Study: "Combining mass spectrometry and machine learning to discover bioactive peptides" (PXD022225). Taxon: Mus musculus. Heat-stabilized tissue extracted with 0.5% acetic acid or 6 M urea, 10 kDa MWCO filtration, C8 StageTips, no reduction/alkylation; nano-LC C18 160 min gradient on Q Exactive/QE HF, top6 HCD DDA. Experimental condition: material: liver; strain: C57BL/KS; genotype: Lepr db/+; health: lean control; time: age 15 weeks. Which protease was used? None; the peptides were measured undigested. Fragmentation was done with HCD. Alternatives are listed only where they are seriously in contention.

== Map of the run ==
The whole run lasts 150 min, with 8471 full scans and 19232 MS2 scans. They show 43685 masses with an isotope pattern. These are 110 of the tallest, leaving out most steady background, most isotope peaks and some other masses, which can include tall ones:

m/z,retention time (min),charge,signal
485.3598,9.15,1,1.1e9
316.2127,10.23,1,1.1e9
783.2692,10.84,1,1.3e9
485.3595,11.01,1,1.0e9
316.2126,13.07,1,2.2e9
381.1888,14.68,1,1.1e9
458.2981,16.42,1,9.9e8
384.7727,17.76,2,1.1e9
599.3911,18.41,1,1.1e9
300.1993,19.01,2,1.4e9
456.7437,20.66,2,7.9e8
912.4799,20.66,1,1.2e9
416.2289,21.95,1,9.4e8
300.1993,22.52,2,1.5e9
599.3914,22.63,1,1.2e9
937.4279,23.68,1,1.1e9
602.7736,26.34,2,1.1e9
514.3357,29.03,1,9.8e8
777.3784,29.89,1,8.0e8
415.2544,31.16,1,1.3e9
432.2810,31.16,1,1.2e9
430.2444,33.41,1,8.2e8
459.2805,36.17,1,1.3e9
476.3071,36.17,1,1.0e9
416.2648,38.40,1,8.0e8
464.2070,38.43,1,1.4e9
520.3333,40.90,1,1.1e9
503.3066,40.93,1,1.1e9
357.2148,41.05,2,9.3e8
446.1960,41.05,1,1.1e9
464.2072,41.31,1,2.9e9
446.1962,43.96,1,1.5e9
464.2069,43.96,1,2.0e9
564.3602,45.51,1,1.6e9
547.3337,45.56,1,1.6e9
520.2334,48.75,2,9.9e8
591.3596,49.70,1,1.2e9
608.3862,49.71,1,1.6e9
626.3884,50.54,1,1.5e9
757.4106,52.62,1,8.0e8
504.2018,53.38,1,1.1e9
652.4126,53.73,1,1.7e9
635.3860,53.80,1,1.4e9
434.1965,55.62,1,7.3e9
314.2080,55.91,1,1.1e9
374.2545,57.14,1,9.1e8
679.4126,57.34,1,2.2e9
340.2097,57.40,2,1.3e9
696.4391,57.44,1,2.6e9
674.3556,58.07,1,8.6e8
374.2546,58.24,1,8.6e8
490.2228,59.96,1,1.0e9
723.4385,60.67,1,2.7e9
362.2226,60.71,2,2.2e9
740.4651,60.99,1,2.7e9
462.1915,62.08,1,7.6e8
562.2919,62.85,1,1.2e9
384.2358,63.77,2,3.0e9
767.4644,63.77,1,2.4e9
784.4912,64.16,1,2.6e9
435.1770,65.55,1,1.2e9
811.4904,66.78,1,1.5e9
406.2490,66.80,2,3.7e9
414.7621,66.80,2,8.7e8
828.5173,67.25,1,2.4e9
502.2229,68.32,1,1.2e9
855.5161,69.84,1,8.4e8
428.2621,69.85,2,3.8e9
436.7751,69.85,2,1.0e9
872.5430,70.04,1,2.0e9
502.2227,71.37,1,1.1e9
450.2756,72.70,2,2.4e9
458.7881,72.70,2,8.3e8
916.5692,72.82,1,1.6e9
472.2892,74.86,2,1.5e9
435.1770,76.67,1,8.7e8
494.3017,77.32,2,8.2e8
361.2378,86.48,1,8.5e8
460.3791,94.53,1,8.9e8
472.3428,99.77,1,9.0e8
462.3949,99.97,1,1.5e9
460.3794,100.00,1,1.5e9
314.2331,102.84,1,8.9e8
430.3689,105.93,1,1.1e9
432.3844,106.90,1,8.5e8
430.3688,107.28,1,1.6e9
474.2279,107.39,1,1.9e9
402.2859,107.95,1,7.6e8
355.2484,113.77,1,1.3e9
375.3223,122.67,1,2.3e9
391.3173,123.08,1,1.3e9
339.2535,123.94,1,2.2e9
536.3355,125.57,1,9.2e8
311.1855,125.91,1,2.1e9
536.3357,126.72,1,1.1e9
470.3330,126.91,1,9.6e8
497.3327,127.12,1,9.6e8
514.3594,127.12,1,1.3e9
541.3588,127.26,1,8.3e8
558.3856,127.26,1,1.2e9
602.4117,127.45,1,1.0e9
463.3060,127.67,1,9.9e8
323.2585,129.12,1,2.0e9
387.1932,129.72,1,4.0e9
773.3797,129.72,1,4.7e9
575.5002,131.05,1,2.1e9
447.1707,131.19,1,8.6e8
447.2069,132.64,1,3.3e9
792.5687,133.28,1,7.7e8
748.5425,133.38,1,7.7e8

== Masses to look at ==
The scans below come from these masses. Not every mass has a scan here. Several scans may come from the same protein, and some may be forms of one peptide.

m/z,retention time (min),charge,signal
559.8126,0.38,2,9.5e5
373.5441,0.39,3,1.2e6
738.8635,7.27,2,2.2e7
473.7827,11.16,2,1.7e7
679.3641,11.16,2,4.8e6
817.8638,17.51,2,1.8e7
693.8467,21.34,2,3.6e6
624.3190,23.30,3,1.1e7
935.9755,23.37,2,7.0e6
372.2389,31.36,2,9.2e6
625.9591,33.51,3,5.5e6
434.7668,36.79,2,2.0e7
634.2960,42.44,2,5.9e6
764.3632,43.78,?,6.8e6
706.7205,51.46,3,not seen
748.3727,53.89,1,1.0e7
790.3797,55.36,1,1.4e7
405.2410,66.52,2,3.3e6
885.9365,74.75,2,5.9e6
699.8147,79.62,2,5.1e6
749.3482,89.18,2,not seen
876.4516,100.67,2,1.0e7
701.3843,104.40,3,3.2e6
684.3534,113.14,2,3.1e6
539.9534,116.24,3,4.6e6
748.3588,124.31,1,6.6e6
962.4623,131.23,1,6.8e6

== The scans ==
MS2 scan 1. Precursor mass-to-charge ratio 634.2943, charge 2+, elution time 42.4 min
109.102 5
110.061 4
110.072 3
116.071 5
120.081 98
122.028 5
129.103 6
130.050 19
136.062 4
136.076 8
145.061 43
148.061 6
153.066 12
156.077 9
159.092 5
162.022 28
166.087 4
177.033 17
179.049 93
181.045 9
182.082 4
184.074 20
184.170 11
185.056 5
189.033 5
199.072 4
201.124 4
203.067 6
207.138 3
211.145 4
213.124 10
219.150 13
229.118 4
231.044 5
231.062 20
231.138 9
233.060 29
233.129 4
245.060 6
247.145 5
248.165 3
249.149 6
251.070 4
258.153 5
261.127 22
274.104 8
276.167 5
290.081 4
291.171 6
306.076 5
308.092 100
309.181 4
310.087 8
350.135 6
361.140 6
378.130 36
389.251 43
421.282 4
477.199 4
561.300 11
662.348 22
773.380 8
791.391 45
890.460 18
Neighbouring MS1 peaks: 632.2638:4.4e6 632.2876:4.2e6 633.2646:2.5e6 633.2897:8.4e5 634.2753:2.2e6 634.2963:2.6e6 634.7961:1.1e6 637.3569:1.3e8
Ion assignments:
120.081  F immonium
203.067  a(2)
231.062  b(2)
274.104  internal-TGD
276.167  y(2)
350.135  a(3)
378.130  b(3)
389.251  y(3)
477.199  b(4)
561.300  y(5)
662.348  y(6)
773.380  y(7)-H2O
791.391  y(7)
890.460  y(8)
Candidates, best first:
1. DDFVETGDIRT, 0.99
Source protein: Lysosome membrane protein 2 (Scarb2, O35114)

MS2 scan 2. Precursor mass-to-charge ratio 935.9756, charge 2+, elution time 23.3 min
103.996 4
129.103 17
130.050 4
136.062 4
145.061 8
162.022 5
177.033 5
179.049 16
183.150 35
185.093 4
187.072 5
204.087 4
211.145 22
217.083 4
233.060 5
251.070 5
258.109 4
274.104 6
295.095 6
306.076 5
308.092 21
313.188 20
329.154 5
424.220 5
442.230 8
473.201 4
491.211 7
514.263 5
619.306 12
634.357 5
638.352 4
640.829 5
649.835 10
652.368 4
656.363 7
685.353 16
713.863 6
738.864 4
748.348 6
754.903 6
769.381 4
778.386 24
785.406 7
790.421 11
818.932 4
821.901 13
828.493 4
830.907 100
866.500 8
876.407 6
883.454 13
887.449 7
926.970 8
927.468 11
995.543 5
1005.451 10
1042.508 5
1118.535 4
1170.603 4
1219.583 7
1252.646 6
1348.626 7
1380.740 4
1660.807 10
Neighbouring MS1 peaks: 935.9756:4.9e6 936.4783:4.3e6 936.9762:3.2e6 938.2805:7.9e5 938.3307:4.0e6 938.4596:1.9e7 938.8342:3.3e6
Ion assignments:
183.150  a(2)
185.093  internal-PS
187.072  internal-GE
211.145  b(2)
217.083  y(2)-H2O
258.109  internal-EQ
274.104  y(3)-H2O
313.188  internal-PSK
442.230  internal-PSKE
473.201  y(5)-H2O
491.211  y(5)
514.263  internal-QEKQ
619.306  y(6)
634.357  b(6)-H2O
652.368  b(6)
656.363  internal-PSKETI
738.864  y(13)^2
748.348  y(7)
754.903  b(13)^2
790.421  b(14)^2
818.932  b(15)^2
821.901  y(15)-H2O^2
830.907  y(15)^2
866.500  b(8)
876.407  y(8)
883.454  b(16)^2
887.449  y(16)^2
926.970  parent-H2O^2
927.468  parent-NH3^2
995.543  b(9)
1005.451  y(9)
1118.535  y(10)
1219.583  y(11)
1252.646  b(11)
1348.626  y(12)
1380.740  b(12)
1660.807  y(15)
Candidates, best first:
1. PLPSKETIEQEKQAGES, 0.99
Source protein: Thymosin beta-4 (Tmsb4x, P20065)

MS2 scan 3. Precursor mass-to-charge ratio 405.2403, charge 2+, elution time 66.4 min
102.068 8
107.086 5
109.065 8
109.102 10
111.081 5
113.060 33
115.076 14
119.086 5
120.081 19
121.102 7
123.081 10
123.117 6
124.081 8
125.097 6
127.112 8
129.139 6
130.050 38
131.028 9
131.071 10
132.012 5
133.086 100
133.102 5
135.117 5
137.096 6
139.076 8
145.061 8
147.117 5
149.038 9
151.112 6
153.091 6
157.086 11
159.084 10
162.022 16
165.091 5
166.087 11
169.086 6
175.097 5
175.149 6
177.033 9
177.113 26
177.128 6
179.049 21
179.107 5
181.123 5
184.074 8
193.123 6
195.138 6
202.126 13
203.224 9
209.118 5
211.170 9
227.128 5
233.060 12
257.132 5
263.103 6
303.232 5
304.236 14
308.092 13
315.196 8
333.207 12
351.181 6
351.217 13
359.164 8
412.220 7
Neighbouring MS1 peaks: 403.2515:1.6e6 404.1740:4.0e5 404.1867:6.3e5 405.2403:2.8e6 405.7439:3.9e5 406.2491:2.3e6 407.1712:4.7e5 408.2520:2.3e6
Ion assignments: no ion series assigned
Candidates, best first: no peptide assigned

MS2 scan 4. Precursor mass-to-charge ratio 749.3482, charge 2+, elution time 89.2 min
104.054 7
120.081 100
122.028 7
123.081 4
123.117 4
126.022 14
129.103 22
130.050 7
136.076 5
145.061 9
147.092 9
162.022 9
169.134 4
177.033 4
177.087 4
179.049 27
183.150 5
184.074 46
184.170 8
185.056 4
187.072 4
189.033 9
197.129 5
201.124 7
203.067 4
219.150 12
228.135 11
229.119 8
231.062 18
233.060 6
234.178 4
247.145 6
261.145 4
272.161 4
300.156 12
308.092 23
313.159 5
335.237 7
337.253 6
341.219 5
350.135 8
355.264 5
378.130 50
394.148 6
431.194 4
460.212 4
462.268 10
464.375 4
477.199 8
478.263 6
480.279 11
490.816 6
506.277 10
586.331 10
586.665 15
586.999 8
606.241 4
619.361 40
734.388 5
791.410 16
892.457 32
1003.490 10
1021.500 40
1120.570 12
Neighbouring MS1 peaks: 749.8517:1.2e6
Against scan 1, this peptide measures about 230.11 Da heavier. The peaks in common include that scan's b(2), b(3) and b(4). Shifted by that mass: scan 1's y(2) to 506.277 (y(4) here), y(3) to 619.361 (y(5) here), y(5) to 791.410 (y(7) here), y(6) to 892.457 (y(8) here), y(7) to 1021.500 (y(9) here).
Ion assignments:
104.054  M immonium
120.081  F immonium
201.124  internal-VE-CO
203.067  a(2)
219.150  internal-FV-CO
229.119  internal-VE
231.062  b(2)
247.145  internal-FV
350.135  a(3)
378.130  b(3)
477.199  b(4)
506.277  y(4)
606.241  b(5)
619.361  y(5)
734.388  y(6)
791.410  y(7)
892.457  y(8)
1003.490  y(9)-H2O
1021.500  y(9)
1120.570  y(10)
Candidates, best first:
1. DDFVETGDIRTMV, 0.99
Source protein: Lysosome membrane protein 2 (Scarb2, O35114)

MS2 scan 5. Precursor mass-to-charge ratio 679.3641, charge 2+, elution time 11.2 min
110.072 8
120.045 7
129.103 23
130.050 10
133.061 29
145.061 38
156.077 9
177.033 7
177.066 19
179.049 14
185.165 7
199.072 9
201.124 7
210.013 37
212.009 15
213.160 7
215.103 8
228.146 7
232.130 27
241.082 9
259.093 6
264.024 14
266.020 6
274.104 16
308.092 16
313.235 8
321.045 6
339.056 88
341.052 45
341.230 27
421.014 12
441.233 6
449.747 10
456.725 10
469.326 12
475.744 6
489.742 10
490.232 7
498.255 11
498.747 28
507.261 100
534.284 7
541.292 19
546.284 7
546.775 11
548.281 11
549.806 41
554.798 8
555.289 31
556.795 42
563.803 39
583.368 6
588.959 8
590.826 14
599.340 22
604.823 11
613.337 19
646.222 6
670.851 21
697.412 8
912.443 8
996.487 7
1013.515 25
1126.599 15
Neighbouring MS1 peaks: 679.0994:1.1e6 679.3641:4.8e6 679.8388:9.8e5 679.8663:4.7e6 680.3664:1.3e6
Ion assignments:
133.061  y(1)
185.165  internal-IV-CO
213.160  internal-IV
215.103  y(2)-NH3
228.146  b(2)
232.130  y(2)
313.235  a(3)
341.230  b(3)
441.233  b(8)-NH3^2
449.747  b(8)^2
469.326  b(4)
498.255  b(9)-H2O^2
498.747  b(9)-NH3^2
507.261  b(9)^2
554.798  b(10)-H2O^2
555.289  b(10)-NH3^2
556.795  y(10)-H2O^2
563.803  b(10)^2
583.368  b(5)
604.823  b(11)-NH3^2
613.337  b(11)^2
670.851  parent-NH3^2
697.412  b(6)
996.487  b(9)-NH3
1013.515  b(9)
1126.599  b(10)
Candidates, best first:
1. RALKNNSNDIVN, 0.99
Source protein: Nascent polypeptide-associated complex subunit alpha (Naca, Q60817)

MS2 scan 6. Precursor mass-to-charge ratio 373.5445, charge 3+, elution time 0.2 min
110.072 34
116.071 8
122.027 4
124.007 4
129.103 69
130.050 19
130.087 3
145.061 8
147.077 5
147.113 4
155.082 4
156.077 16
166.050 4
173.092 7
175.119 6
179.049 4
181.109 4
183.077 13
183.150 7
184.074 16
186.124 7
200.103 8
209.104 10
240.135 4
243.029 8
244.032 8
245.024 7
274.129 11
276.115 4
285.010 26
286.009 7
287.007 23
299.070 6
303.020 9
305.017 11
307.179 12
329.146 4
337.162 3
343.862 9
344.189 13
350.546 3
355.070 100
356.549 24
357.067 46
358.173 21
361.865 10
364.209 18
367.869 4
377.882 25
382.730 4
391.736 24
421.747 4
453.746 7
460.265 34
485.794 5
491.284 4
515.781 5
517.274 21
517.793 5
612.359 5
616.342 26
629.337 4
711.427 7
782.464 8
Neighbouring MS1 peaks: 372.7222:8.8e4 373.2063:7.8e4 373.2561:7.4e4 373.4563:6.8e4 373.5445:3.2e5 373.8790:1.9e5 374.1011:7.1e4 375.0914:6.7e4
Ion assignments:
110.072  H immonium
156.077  y(1)
183.077  b(2)-NH3
200.103  b(2)
209.104  y(2)-H2O
307.179  y(8)^3
337.162  b(3)
367.869  parent-NH3^3
382.730  y(7)-H2O^2
391.736  y(7)^2
460.265  y(8)^2
515.781  y(9)-NH3^2
612.359  y(5)
711.427  y(6)
782.464  y(7)
Candidates, best first:
1. AQHAVKRTAH, 0.99
Source protein: Dolichyl-diphosphooligosaccharide--protein glycosyltransferase subunit 2 (Rpn2, Q9DBG6)

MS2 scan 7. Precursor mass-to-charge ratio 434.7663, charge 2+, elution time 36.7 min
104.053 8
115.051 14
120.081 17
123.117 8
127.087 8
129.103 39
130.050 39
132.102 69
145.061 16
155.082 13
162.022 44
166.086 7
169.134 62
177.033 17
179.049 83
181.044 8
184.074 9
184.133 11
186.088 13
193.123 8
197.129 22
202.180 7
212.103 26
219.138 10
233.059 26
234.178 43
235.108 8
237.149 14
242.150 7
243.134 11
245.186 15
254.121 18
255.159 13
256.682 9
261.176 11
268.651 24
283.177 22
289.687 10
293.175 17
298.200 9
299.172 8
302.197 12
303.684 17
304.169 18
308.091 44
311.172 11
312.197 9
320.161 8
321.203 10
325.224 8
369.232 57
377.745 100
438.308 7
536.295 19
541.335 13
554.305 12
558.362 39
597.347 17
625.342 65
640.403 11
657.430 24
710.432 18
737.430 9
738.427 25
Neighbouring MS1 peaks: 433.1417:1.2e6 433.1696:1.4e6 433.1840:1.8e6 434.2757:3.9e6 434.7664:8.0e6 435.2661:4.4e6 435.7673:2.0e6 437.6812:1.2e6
Ion assignments:
115.051  b(2)
132.102  y(1)
212.103  b(3)
242.150  y(2)-H2O
243.134  y(2)-NH3
283.177  a(4)
299.172  y(3)-H2O
311.172  b(4)
325.224  internal-PVK
369.232  y(7)-NH3^2
377.745  y(7)^2
438.308  internal-PVKI
541.335  y(5)-NH3
558.362  y(5)
640.403  y(6)-NH3
657.430  y(6)
737.430  b(8)
Candidates, best first:
1. GGPVKIGQL, 0.99
Source protein: Z-DNA-binding protein 1 (Zbp1, Q9QY24)

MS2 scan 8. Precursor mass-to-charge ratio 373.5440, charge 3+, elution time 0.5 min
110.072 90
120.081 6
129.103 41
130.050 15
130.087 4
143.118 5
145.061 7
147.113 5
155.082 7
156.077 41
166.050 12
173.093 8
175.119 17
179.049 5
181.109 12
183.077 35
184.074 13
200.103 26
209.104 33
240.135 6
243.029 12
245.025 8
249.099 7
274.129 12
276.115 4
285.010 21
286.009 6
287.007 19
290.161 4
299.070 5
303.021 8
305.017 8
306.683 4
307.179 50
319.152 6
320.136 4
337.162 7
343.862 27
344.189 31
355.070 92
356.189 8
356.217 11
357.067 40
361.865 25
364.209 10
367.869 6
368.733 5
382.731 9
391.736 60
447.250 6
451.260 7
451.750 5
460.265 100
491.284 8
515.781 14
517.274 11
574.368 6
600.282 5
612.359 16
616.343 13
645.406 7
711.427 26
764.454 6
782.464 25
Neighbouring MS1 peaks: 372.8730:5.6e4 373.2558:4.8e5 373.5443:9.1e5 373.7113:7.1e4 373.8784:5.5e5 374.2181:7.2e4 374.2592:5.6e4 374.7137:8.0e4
Same precursor as scan 6 and at about the same time. The peaks in common include scan 6's b(3), y(1), y(5), y(6), y(7), y(7)^2, y(8)^2 and y(8)^3.
Ion assignments:
110.072  H immonium
155.082  internal-TA-H2O
156.077  y(1)
173.093  internal-TA
183.077  b(2)-NH3
200.103  b(2)
209.104  y(2)-H2O
306.683  y(5)^2
307.179  y(8)^3
319.152  b(3)-H2O
320.136  b(3)-NH3
337.162  b(3)
356.217  y(6)^2
367.869  parent-NH3^3
382.731  y(7)-H2O^2
391.736  y(7)^2
451.260  y(8)-H2O^2
451.750  y(8)-NH3^2
460.265  y(8)^2
515.781  y(9)-NH3^2
612.359  y(5)
711.427  y(6)
764.454  y(7)-H2O
782.464  y(7)
Candidates, best first:
1. AQHAVKRTAH, 0.99
Source protein: Dolichyl-diphosphooligosaccharide--protein glycosyltransferase subunit 2 (Rpn2, Q9DBG6)

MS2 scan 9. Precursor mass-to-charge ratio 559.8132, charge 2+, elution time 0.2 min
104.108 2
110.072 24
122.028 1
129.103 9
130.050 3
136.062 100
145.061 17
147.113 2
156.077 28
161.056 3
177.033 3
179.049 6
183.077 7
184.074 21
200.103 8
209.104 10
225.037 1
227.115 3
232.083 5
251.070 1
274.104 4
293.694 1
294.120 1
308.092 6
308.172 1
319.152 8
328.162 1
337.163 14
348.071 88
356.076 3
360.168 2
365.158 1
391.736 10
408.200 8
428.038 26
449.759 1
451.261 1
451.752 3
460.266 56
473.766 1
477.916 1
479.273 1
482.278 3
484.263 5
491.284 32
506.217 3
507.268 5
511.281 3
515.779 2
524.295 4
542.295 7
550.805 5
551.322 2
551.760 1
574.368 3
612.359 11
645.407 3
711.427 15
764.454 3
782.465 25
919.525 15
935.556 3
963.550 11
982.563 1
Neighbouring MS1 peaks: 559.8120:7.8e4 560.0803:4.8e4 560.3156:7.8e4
Same neutral mass as scan 6, in a different charge state and at about the same time. The peaks in common include scan 6's b(2), b(3), y(1), y(5), y(6), y(7), y(7)^2 and y(8)^2.
Ion assignments:
110.072  H immonium
156.077  y(1)
183.077  b(2)-NH3
200.103  b(2)
209.104  y(2)-H2O
227.115  y(2)
308.172  internal-HAV
319.152  b(3)-H2O
328.162  y(3)
337.163  b(3)
391.736  y(7)^2
408.200  b(4)
451.261  y(8)-H2O^2
451.752  y(8)-NH3^2
460.266  y(8)^2
473.766  b(9)-NH3^2
479.273  a(5)
482.278  b(9)^2
484.263  y(4)
507.268  b(5)
515.779  y(9)-NH3^2
524.295  y(9)^2
550.805  parent-H2O^2
612.359  y(5)
711.427  y(6)
764.454  y(7)-H2O
782.465  y(7)
919.525  y(8)
935.556  a(9)
963.550  b(9)
Candidates, best first:
1. AQHAVKRTAH, 0.99
Source protein: Dolichyl-diphosphooligosaccharide--protein glycosyltransferase subunit 2 (Rpn2, Q9DBG6)

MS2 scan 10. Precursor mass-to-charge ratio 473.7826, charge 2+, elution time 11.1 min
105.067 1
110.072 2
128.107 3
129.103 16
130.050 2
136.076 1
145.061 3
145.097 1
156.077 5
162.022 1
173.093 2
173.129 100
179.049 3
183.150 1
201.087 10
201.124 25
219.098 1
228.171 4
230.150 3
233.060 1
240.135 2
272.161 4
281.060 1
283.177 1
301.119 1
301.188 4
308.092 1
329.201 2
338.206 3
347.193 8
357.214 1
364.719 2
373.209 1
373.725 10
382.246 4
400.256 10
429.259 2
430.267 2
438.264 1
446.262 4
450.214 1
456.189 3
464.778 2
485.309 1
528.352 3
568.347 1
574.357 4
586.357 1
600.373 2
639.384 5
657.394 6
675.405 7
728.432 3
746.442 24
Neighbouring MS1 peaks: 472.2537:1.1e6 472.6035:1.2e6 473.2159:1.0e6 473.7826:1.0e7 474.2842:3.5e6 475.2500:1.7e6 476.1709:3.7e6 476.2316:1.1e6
Ion assignments:
145.097  internal-AT-CO
173.093  internal-AT
173.129  a(2)
201.087  y(2)-H2O
201.124  b(2)
219.098  y(2)
228.171  internal-KV
230.150  internal-TK
272.161  b(3)
283.177  internal-ATK-H2O
301.188  internal-ATK
329.201  y(6)-H2O^2
338.206  y(6)^2
347.193  y(3)
357.214  internal-VKE
364.719  y(7)-H2O^2
373.209  b(4)
373.725  y(7)^2
400.256  internal-ATKV
429.259  b(8)^2
430.267  y(8)^2
446.262  y(4)
464.778  parent-H2O^2
485.309  internal-KVKE
574.357  y(5)
600.373  b(6)
657.394  y(6)-H2O
675.405  y(6)
728.432  y(7)-H2O
746.442  y(7)
Candidates, best first:
1. SIATKVKEA, 0.99
Source protein: UDP-glucuronosyltransferase 3A2 (Ugt3a2, Q8JZZ0)

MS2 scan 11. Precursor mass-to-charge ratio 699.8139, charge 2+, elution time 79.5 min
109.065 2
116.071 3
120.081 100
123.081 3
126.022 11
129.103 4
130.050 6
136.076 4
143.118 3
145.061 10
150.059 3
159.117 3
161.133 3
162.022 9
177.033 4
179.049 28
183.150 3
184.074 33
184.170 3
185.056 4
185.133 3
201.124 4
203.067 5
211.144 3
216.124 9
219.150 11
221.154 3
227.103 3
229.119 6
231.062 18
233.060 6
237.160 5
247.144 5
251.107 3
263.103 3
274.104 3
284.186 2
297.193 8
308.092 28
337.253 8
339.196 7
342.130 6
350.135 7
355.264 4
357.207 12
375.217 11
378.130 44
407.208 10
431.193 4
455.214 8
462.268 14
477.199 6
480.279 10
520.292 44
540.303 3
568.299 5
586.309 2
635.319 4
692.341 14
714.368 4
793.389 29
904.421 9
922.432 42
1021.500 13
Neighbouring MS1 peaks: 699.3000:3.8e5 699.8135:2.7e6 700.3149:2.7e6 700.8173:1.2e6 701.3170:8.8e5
Compared with scan 4, the neutral mass is about 99.07 Da lighter. Recurring here: scan 4's b(2), b(3) and b(4). Moved by the same mass: scan 4's y(4) to 407.208 (y(3) here), y(5) to 520.292 (y(4) here), y(6) to 635.319 (y(5) here), y(7) to 692.341 (y(6) here), y(8) to 793.389 (y(7) here).
Ion assignments:
120.081  F immonium
150.059  y(1)
201.124  internal-VE-CO
203.067  a(2)
219.150  internal-FV-CO
229.119  internal-VE
231.062  b(2)
247.144  internal-FV
251.107  y(2)
263.103  internal-DF
274.104  internal-TGD
350.135  a(3)
378.130  b(3)
407.208  y(3)
477.199  b(4)
520.292  y(4)
635.319  y(5)
692.341  y(6)
793.389  y(7)
904.421  y(8)-H2O
922.432  y(8)
1021.500  y(9)
Candidates, best first:
1. DDFVETGDIRTM, 0.99
Source protein: Lysosome membrane protein 2 (Scarb2, O35114)

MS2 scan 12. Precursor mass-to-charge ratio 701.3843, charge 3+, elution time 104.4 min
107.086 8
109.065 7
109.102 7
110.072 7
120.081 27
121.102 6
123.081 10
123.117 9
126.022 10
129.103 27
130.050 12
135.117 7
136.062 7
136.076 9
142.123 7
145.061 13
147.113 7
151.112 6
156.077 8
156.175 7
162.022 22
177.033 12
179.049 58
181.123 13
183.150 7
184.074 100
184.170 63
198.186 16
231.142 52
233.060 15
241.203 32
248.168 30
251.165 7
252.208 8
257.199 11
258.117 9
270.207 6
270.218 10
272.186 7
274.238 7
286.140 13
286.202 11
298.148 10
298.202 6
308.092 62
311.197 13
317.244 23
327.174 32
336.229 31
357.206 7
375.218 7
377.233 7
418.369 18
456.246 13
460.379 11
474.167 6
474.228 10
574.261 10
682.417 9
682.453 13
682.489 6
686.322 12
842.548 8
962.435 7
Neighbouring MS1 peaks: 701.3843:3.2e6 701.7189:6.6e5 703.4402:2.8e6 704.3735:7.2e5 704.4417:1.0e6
Ion assignments:
120.081  F immonium
129.103  y(1)-H2O
147.113  y(1)
574.261  b(10)^2
686.322  b(6)
842.548  y(7)
962.435  b(8)
Candidates, best first:
1. RASQQDFENALNQVKLLK, 0.90
Source protein: Enoyl-CoA delta isomerase 2 (Eci2, Q9WUR2)

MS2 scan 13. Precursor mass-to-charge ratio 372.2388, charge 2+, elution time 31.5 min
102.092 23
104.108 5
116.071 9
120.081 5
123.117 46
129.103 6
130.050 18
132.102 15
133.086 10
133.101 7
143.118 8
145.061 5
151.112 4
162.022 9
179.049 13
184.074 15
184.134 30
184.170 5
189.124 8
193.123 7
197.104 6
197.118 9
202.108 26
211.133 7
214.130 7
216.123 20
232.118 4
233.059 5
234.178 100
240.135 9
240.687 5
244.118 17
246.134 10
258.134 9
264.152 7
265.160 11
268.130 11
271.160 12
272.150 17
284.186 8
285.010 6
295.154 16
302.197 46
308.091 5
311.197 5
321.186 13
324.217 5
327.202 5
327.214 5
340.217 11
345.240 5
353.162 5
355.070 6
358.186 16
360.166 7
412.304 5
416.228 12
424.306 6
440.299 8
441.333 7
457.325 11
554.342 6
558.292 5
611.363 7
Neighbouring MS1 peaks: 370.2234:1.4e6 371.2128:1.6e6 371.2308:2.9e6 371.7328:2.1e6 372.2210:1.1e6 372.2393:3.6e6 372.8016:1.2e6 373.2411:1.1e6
Ion assignments: no ion series assigned
Candidates, best first: no reliable match

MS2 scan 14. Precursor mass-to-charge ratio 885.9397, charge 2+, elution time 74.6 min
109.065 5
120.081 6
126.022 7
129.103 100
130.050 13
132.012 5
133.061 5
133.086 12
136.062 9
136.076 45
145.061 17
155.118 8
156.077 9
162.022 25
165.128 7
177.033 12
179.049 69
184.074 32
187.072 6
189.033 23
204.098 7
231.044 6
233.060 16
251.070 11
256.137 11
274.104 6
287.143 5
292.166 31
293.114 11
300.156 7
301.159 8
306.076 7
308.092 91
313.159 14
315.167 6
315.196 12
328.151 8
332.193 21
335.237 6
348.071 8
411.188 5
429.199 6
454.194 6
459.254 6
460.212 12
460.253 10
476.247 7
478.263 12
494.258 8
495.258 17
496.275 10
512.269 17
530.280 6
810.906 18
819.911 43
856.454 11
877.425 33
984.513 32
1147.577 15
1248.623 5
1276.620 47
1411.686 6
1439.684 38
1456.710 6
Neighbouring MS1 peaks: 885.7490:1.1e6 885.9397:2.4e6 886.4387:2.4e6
Ion assignments:
133.061  y(1)
136.076  Y immonium
187.072  y(2)-NH3
204.098  y(2)
300.156  a(3)
315.167  y(3)-NH3
328.151  b(3)
332.193  y(3)
411.188  b(4)-H2O
429.199  b(4)
495.258  y(4)
810.906  b(14)-H2O^2
819.911  b(14)^2
856.454  b(8)
877.425  parent-NH3^2
984.513  b(9)
1147.577  b(10)
1248.623  a(11)
1276.620  b(11)
1411.686  a(12)
1439.684  b(12)
Candidates, best first:
1. (ac)-ADVTARSLQYEYKAN, 0.99
Source protein: U5 small nuclear ribonucleoprotein 200 kDa helicase (Snrnp200, Q6P4T2)

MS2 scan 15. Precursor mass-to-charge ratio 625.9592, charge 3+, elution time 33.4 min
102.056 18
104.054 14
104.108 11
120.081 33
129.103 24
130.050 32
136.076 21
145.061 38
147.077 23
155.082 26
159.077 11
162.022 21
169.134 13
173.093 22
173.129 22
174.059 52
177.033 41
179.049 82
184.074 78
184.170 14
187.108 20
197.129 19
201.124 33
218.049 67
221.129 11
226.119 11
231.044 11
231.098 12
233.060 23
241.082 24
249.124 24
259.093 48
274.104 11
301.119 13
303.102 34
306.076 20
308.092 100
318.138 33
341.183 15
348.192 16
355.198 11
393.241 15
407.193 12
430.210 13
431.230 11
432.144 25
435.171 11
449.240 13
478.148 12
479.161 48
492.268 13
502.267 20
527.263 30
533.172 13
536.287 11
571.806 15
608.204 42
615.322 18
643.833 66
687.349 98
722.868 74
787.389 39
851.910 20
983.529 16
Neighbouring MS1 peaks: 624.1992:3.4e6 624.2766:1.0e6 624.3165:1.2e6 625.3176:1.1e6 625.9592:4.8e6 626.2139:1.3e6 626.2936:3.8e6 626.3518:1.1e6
Ion assignments:
102.056  E immonium
104.054  M immonium
130.050  y(1)-NH3
147.077  y(1)
174.059  b(1)
303.102  b(2)
393.241  y(6)^2
432.144  b(3)
536.287  y(9)^2
571.806  y(10)^2
615.322  y(11)^2
643.833  y(12)^2
687.349  y(13)^2
722.868  y(14)^2
787.389  y(15)^2
851.910  y(16)^2
Candidates, best first:
1. (ac)-MEEASGSAGNDRVRNLQ, 0.99
Source protein: Vesicle-associated membrane protein 8 (Vamp8, O70404)

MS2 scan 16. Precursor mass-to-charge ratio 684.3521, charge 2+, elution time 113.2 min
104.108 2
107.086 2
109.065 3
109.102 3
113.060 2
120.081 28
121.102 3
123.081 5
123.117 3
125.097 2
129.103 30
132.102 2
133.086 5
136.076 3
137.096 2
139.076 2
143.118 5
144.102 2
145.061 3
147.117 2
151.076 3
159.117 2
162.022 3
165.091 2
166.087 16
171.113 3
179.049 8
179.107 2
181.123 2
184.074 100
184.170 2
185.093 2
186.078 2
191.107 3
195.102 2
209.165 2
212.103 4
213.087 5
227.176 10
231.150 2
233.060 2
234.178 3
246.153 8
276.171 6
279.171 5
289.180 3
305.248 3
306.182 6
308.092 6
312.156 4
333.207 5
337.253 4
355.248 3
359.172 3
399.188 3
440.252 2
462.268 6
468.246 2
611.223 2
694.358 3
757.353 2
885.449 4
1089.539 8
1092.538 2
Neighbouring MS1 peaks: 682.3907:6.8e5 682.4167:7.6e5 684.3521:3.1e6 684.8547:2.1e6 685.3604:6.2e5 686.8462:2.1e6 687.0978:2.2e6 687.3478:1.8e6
Ion assignments:
120.081  F immonium
166.087  y(1)
276.171  b(2)
279.171  y(2)
694.358  y(6)
885.449  b(8)
1089.539  b(10)
1092.538  y(10)
Candidates, best first:
1. FKPDVSPNFGLF, 0.90
Source protein: Lysosome membrane protein 2 (Scarb2, O35114)

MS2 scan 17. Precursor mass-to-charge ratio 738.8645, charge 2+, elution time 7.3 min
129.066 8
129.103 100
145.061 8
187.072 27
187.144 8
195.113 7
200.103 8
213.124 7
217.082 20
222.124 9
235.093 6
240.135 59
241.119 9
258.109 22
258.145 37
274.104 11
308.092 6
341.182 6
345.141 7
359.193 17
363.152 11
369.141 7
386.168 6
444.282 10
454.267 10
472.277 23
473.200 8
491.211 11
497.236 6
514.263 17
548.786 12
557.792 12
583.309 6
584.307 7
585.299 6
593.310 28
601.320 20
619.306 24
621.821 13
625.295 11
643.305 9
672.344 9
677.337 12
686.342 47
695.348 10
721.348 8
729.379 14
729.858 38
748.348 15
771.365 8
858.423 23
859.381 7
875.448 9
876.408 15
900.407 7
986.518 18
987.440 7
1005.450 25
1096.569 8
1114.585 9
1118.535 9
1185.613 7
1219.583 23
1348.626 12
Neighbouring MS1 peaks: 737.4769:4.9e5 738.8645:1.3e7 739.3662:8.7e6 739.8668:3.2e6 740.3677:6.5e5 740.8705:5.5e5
Compared with scan 2, the neutral mass is about 394.22 Da lighter. The peaks in common include that scan's y(5), y(6), y(7), y(8), y(9), y(10), y(11) and y(12). Shifted by that mass: scan 2's b(6) to 258.145 (b(2) here), b(8) to 472.277 (b(4) here), b(9) to 601.320 (b(5) here), b(11) to 858.423 (b(7) here), b(12) to 986.518 (b(8) here).
Ion assignments:
129.066  internal-AG
187.072  internal-GE
200.103  internal-QA
217.082  y(2)-H2O
235.093  y(2)
240.135  b(2)-H2O
241.119  b(2)-NH3
258.109  internal-EQ
258.145  b(2)
274.104  y(3)-H2O
341.182  b(3)-H2O
345.141  y(4)-H2O
359.193  b(3)
363.152  y(4)
386.168  internal-QAGE
444.282  a(4)
454.267  b(4)-H2O
472.277  b(4)
473.200  y(5)-H2O
491.211  y(5)
514.263  internal-QEKQ
548.786  b(9)-H2O^2
557.792  b(9)^2
583.309  b(5)-H2O
584.307  b(10)-H2O^2
593.310  b(10)^2
601.320  b(5)
619.306  y(6)
621.821  b(11)^2
677.337  b(12)-H2O^2
686.342  b(12)^2
729.379  b(6)
729.858  parent-H2O^2
748.348  y(7)
858.423  b(7)
859.381  y(8)-NH3
876.408  y(8)
986.518  b(8)
987.440  y(9)-H2O
1005.450  y(9)
1096.569  b(9)-H2O
1114.585  b(9)
1118.535  y(10)
1185.613  b(10)
1219.583  y(11)
1348.626  y(12)
Candidates, best first:
1. KETIEQEKQAGES, 0.99
Source protein: Thymosin beta-4 (Tmsb4x, P20065)

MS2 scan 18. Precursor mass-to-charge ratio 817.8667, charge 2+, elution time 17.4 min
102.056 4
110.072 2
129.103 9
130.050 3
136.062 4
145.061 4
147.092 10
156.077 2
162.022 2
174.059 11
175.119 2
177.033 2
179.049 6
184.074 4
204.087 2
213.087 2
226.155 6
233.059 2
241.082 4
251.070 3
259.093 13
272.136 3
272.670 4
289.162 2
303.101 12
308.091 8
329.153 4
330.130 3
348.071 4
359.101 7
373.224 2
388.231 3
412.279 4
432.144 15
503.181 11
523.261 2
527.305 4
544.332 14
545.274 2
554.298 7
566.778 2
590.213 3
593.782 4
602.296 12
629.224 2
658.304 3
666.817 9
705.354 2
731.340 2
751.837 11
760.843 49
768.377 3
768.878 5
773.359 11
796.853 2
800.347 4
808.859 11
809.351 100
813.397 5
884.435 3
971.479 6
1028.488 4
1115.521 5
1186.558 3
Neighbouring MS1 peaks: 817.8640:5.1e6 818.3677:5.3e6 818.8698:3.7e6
Relative to scan 15, the neutral mass is about 241.14 Da lighter. Recurring here: scan 15's b(1), b(2) and b(3). Shifted by that mass, divided by the ion's charge: scan 15's y(12)^2 to 523.261 (y(10)^2 here), y(13)^2 to 566.778 (y(11)^2 here), y(14)^2 to 602.296 (y(12)^2 here), y(15)^2 to 666.817 (y(13)^2 here), y(16)^2 to 731.340 (y(14)^2 here).
Ion assignments:
102.056  E immonium
145.061  internal-SG
174.059  b(1)
241.082  internal-EE-H2O
259.093  internal-EE
272.136  y(2)-NH3
289.162  y(2)
303.101  b(2)
330.130  internal-EEA
388.231  y(3)
412.279  internal-RVR
432.144  b(3)
503.181  b(4)
523.261  y(10)^2
527.305  y(4)-NH3
544.332  y(4)
566.778  y(11)^2
590.213  b(5)
593.782  y(12)-NH3^2
602.296  y(12)^2
629.224  b(6)-H2O
658.304  y(13)-NH3^2
666.817  y(13)^2
731.340  y(14)^2
751.837  b(14)^2
808.859  parent-H2O^2
809.351  parent-NH3^2
813.397  y(7)-NH3
884.435  y(8)-NH3
1028.488  y(10)-NH3
1115.521  y(11)-NH3
1186.558  y(12)-NH3
Candidates, best first:
1. (ac)-MEEASGSAGNDRVRN, 0.99
Source protein: Vesicle-associated membrane protein 8 (Vamp8, O70404)

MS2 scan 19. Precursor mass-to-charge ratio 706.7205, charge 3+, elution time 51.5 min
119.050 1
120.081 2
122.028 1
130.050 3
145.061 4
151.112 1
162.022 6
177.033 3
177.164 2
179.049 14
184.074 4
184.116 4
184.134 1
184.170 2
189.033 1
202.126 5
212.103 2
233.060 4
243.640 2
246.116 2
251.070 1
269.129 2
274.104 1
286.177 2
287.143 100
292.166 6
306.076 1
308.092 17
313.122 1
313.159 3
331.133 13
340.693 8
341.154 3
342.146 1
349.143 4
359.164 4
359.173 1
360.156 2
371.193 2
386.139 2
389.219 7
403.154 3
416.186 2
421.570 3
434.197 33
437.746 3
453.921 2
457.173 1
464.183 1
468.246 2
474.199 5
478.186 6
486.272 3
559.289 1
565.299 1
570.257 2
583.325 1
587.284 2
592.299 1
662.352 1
Ion assignments:
292.166  b(3)
371.193  y(4)
389.219  b(4)
468.246  y(5)
486.272  b(5)
565.299  y(6)
583.325  b(6)
662.352  y(7)
Candidates, best first:
1. PPPPPPPPPPPPPPPPPPPPAS, 0.90
Source protein: a variant or close relative of Glyceraldehyde-3-phosphate dehydrogenase, testis-specific (Gapdhs, Q64467)

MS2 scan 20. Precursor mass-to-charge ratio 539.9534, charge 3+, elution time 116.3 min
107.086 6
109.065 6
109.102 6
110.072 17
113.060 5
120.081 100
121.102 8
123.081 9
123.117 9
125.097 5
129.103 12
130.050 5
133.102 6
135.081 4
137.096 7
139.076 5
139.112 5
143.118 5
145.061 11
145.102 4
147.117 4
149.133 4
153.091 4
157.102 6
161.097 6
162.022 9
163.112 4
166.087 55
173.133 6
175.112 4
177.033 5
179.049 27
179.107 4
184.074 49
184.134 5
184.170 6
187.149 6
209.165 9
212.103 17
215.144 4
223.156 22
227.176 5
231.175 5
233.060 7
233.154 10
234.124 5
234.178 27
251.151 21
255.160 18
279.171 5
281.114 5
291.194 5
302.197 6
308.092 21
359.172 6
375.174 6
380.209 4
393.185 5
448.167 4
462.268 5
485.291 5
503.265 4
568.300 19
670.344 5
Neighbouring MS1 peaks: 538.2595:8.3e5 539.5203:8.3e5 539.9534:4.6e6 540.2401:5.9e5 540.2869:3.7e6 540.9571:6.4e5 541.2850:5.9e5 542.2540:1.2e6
Ion assignments:
110.072  H immonium
120.081  F immonium
166.087  y(1)
223.156  a(2)
251.151  b(2)
279.171  y(2)
359.172  internal-PNF
380.209  b(3)-H2O
568.300  b(10)^2
670.344  b(12)^2
Candidates, best first:
1. HIFKPDVSPNFGLF, 0.90
Source protein: Lysosome membrane protein 2 (Scarb2, O35114)

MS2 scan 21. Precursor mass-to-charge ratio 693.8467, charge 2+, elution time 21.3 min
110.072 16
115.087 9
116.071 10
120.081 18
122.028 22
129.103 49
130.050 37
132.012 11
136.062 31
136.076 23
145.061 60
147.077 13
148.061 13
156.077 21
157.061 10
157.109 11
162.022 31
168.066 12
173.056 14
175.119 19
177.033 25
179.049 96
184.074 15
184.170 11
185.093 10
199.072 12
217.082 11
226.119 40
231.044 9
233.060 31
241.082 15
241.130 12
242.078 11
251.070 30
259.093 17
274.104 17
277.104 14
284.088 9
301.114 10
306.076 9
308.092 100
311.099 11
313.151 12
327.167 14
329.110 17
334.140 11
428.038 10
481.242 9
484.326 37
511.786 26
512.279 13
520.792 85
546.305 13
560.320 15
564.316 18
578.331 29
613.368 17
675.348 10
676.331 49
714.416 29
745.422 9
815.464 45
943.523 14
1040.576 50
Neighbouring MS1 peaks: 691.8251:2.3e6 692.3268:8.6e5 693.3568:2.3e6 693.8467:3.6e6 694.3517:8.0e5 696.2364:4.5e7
Ion assignments:
145.061  a(2)
157.109  y(1)-H2O
173.056  b(2)
175.119  y(1)
242.078  b(3)-H2O
313.151  internal-SPQ
327.167  internal-PQT
329.110  b(4)-H2O
484.326  y(4)
511.786  y(9)-H2O^2
512.279  y(9)-NH3^2
520.792  y(9)^2
613.368  y(5)
714.416  y(6)
815.464  y(7)
943.523  y(8)
1040.576  y(9)
Candidates, best first:
1. GDSSPQTTEPVLR, 0.99
Source protein: Z-DNA-binding protein 1 (Zbp1, Q9QY24)

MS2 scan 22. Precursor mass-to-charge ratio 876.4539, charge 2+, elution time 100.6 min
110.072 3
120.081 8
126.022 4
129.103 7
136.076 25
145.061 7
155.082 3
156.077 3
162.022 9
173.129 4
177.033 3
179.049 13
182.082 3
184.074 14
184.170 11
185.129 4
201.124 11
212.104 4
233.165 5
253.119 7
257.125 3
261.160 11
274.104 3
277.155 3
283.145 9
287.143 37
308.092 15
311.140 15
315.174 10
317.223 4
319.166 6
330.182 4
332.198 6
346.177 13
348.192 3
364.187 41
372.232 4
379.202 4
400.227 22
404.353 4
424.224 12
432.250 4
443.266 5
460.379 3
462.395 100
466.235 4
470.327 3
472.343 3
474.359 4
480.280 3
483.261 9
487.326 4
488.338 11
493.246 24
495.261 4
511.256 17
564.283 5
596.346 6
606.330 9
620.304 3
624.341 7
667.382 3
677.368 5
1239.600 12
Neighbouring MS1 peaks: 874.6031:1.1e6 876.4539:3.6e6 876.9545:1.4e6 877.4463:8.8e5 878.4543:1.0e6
Ion assignments:
110.072  H immonium
156.077  y(1)
257.125  y(2)
287.143  b(2)
372.232  a(3)
400.227  b(3)
620.304  y(13)^2
1239.600  y(13)
Candidates, best first:
1. (ac)-MLLLPSAAEGQGTAITH, 0.90
Source protein: DnaJ homolog subfamily C member 2 (Dnajc2, P54103)

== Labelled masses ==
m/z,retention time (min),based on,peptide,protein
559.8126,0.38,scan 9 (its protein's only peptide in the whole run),AQHAVKRTAH,Rpn2 (rests on one peptide)
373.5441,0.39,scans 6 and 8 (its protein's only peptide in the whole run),AQHAVKRTAH,Rpn2 (rests on one peptide)
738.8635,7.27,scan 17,KETIEQEKQAGES,Tmsb4x
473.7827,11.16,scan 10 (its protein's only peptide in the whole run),SIATKVKEA,Ugt3a2 (rests on one peptide)
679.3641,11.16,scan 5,RALKNNSNDIVN,Naca
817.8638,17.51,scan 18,(ac)-MEEASGSAGNDRVRN,Vamp8
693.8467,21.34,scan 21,GDSSPQTTEPVLR,Zbp1
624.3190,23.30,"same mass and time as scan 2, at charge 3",PLPSKETIEQEKQAGES,Tmsb4x
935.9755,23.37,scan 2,PLPSKETIEQEKQAGES,Tmsb4x
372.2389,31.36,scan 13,unlabelled,-
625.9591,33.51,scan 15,(ac)-MEEASGSAGNDRVRNLQ,Vamp8
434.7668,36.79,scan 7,GGPVKIGQL,Zbp1
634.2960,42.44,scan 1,DDFVETGDIRT,Scarb2
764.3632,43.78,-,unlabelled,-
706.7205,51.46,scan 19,PPPPPPPPPPPPPPPPPPPPAS,a variant or close relative of Gapdhs
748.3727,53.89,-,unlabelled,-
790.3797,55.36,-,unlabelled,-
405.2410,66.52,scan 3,unlabelled,-
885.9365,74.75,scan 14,(ac)-ADVTARSLQYEYKAN,Snrnp200
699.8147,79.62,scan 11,DDFVETGDIRTM,Scarb2
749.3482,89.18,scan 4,DDFVETGDIRTMV,Scarb2
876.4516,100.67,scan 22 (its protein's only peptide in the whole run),(ac)-MLLLPSAAEGQGTAITH,Dnajc2 (rests on one peptide)
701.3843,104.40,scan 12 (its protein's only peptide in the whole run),RASQQDFENALNQVKLLK,Eci2 (rests on one peptide)
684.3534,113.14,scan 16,FKPDVSPNFGLF,Scarb2
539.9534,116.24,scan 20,HIFKPDVSPNFGLF,Scarb2
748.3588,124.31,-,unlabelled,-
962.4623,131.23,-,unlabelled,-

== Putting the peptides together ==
- Scans 1, 4, 11, 16 and 20: 5 peptides of Lysosome membrane protein 2 (Scarb2, O35114). These scans cover residues 189-202 and 393-405 of its 478 residues.
- Scans 2 and 17: 2 peptides of Thymosin beta-4 (Tmsb4x, P20065). These scans cover residues 34-50 of its 50 residues.
- Scans 7 and 21: 2 peptides of Z-DNA-binding protein 1 (Zbp1, Q9QY24). These scans cover residues 26-34 and 381-393 of its 411 residues.
- Scans 15 and 18: 2 peptides of Vesicle-associated membrane protein 8 (Vamp8, O70404). These scans cover residues 1-17 of its 101 residues.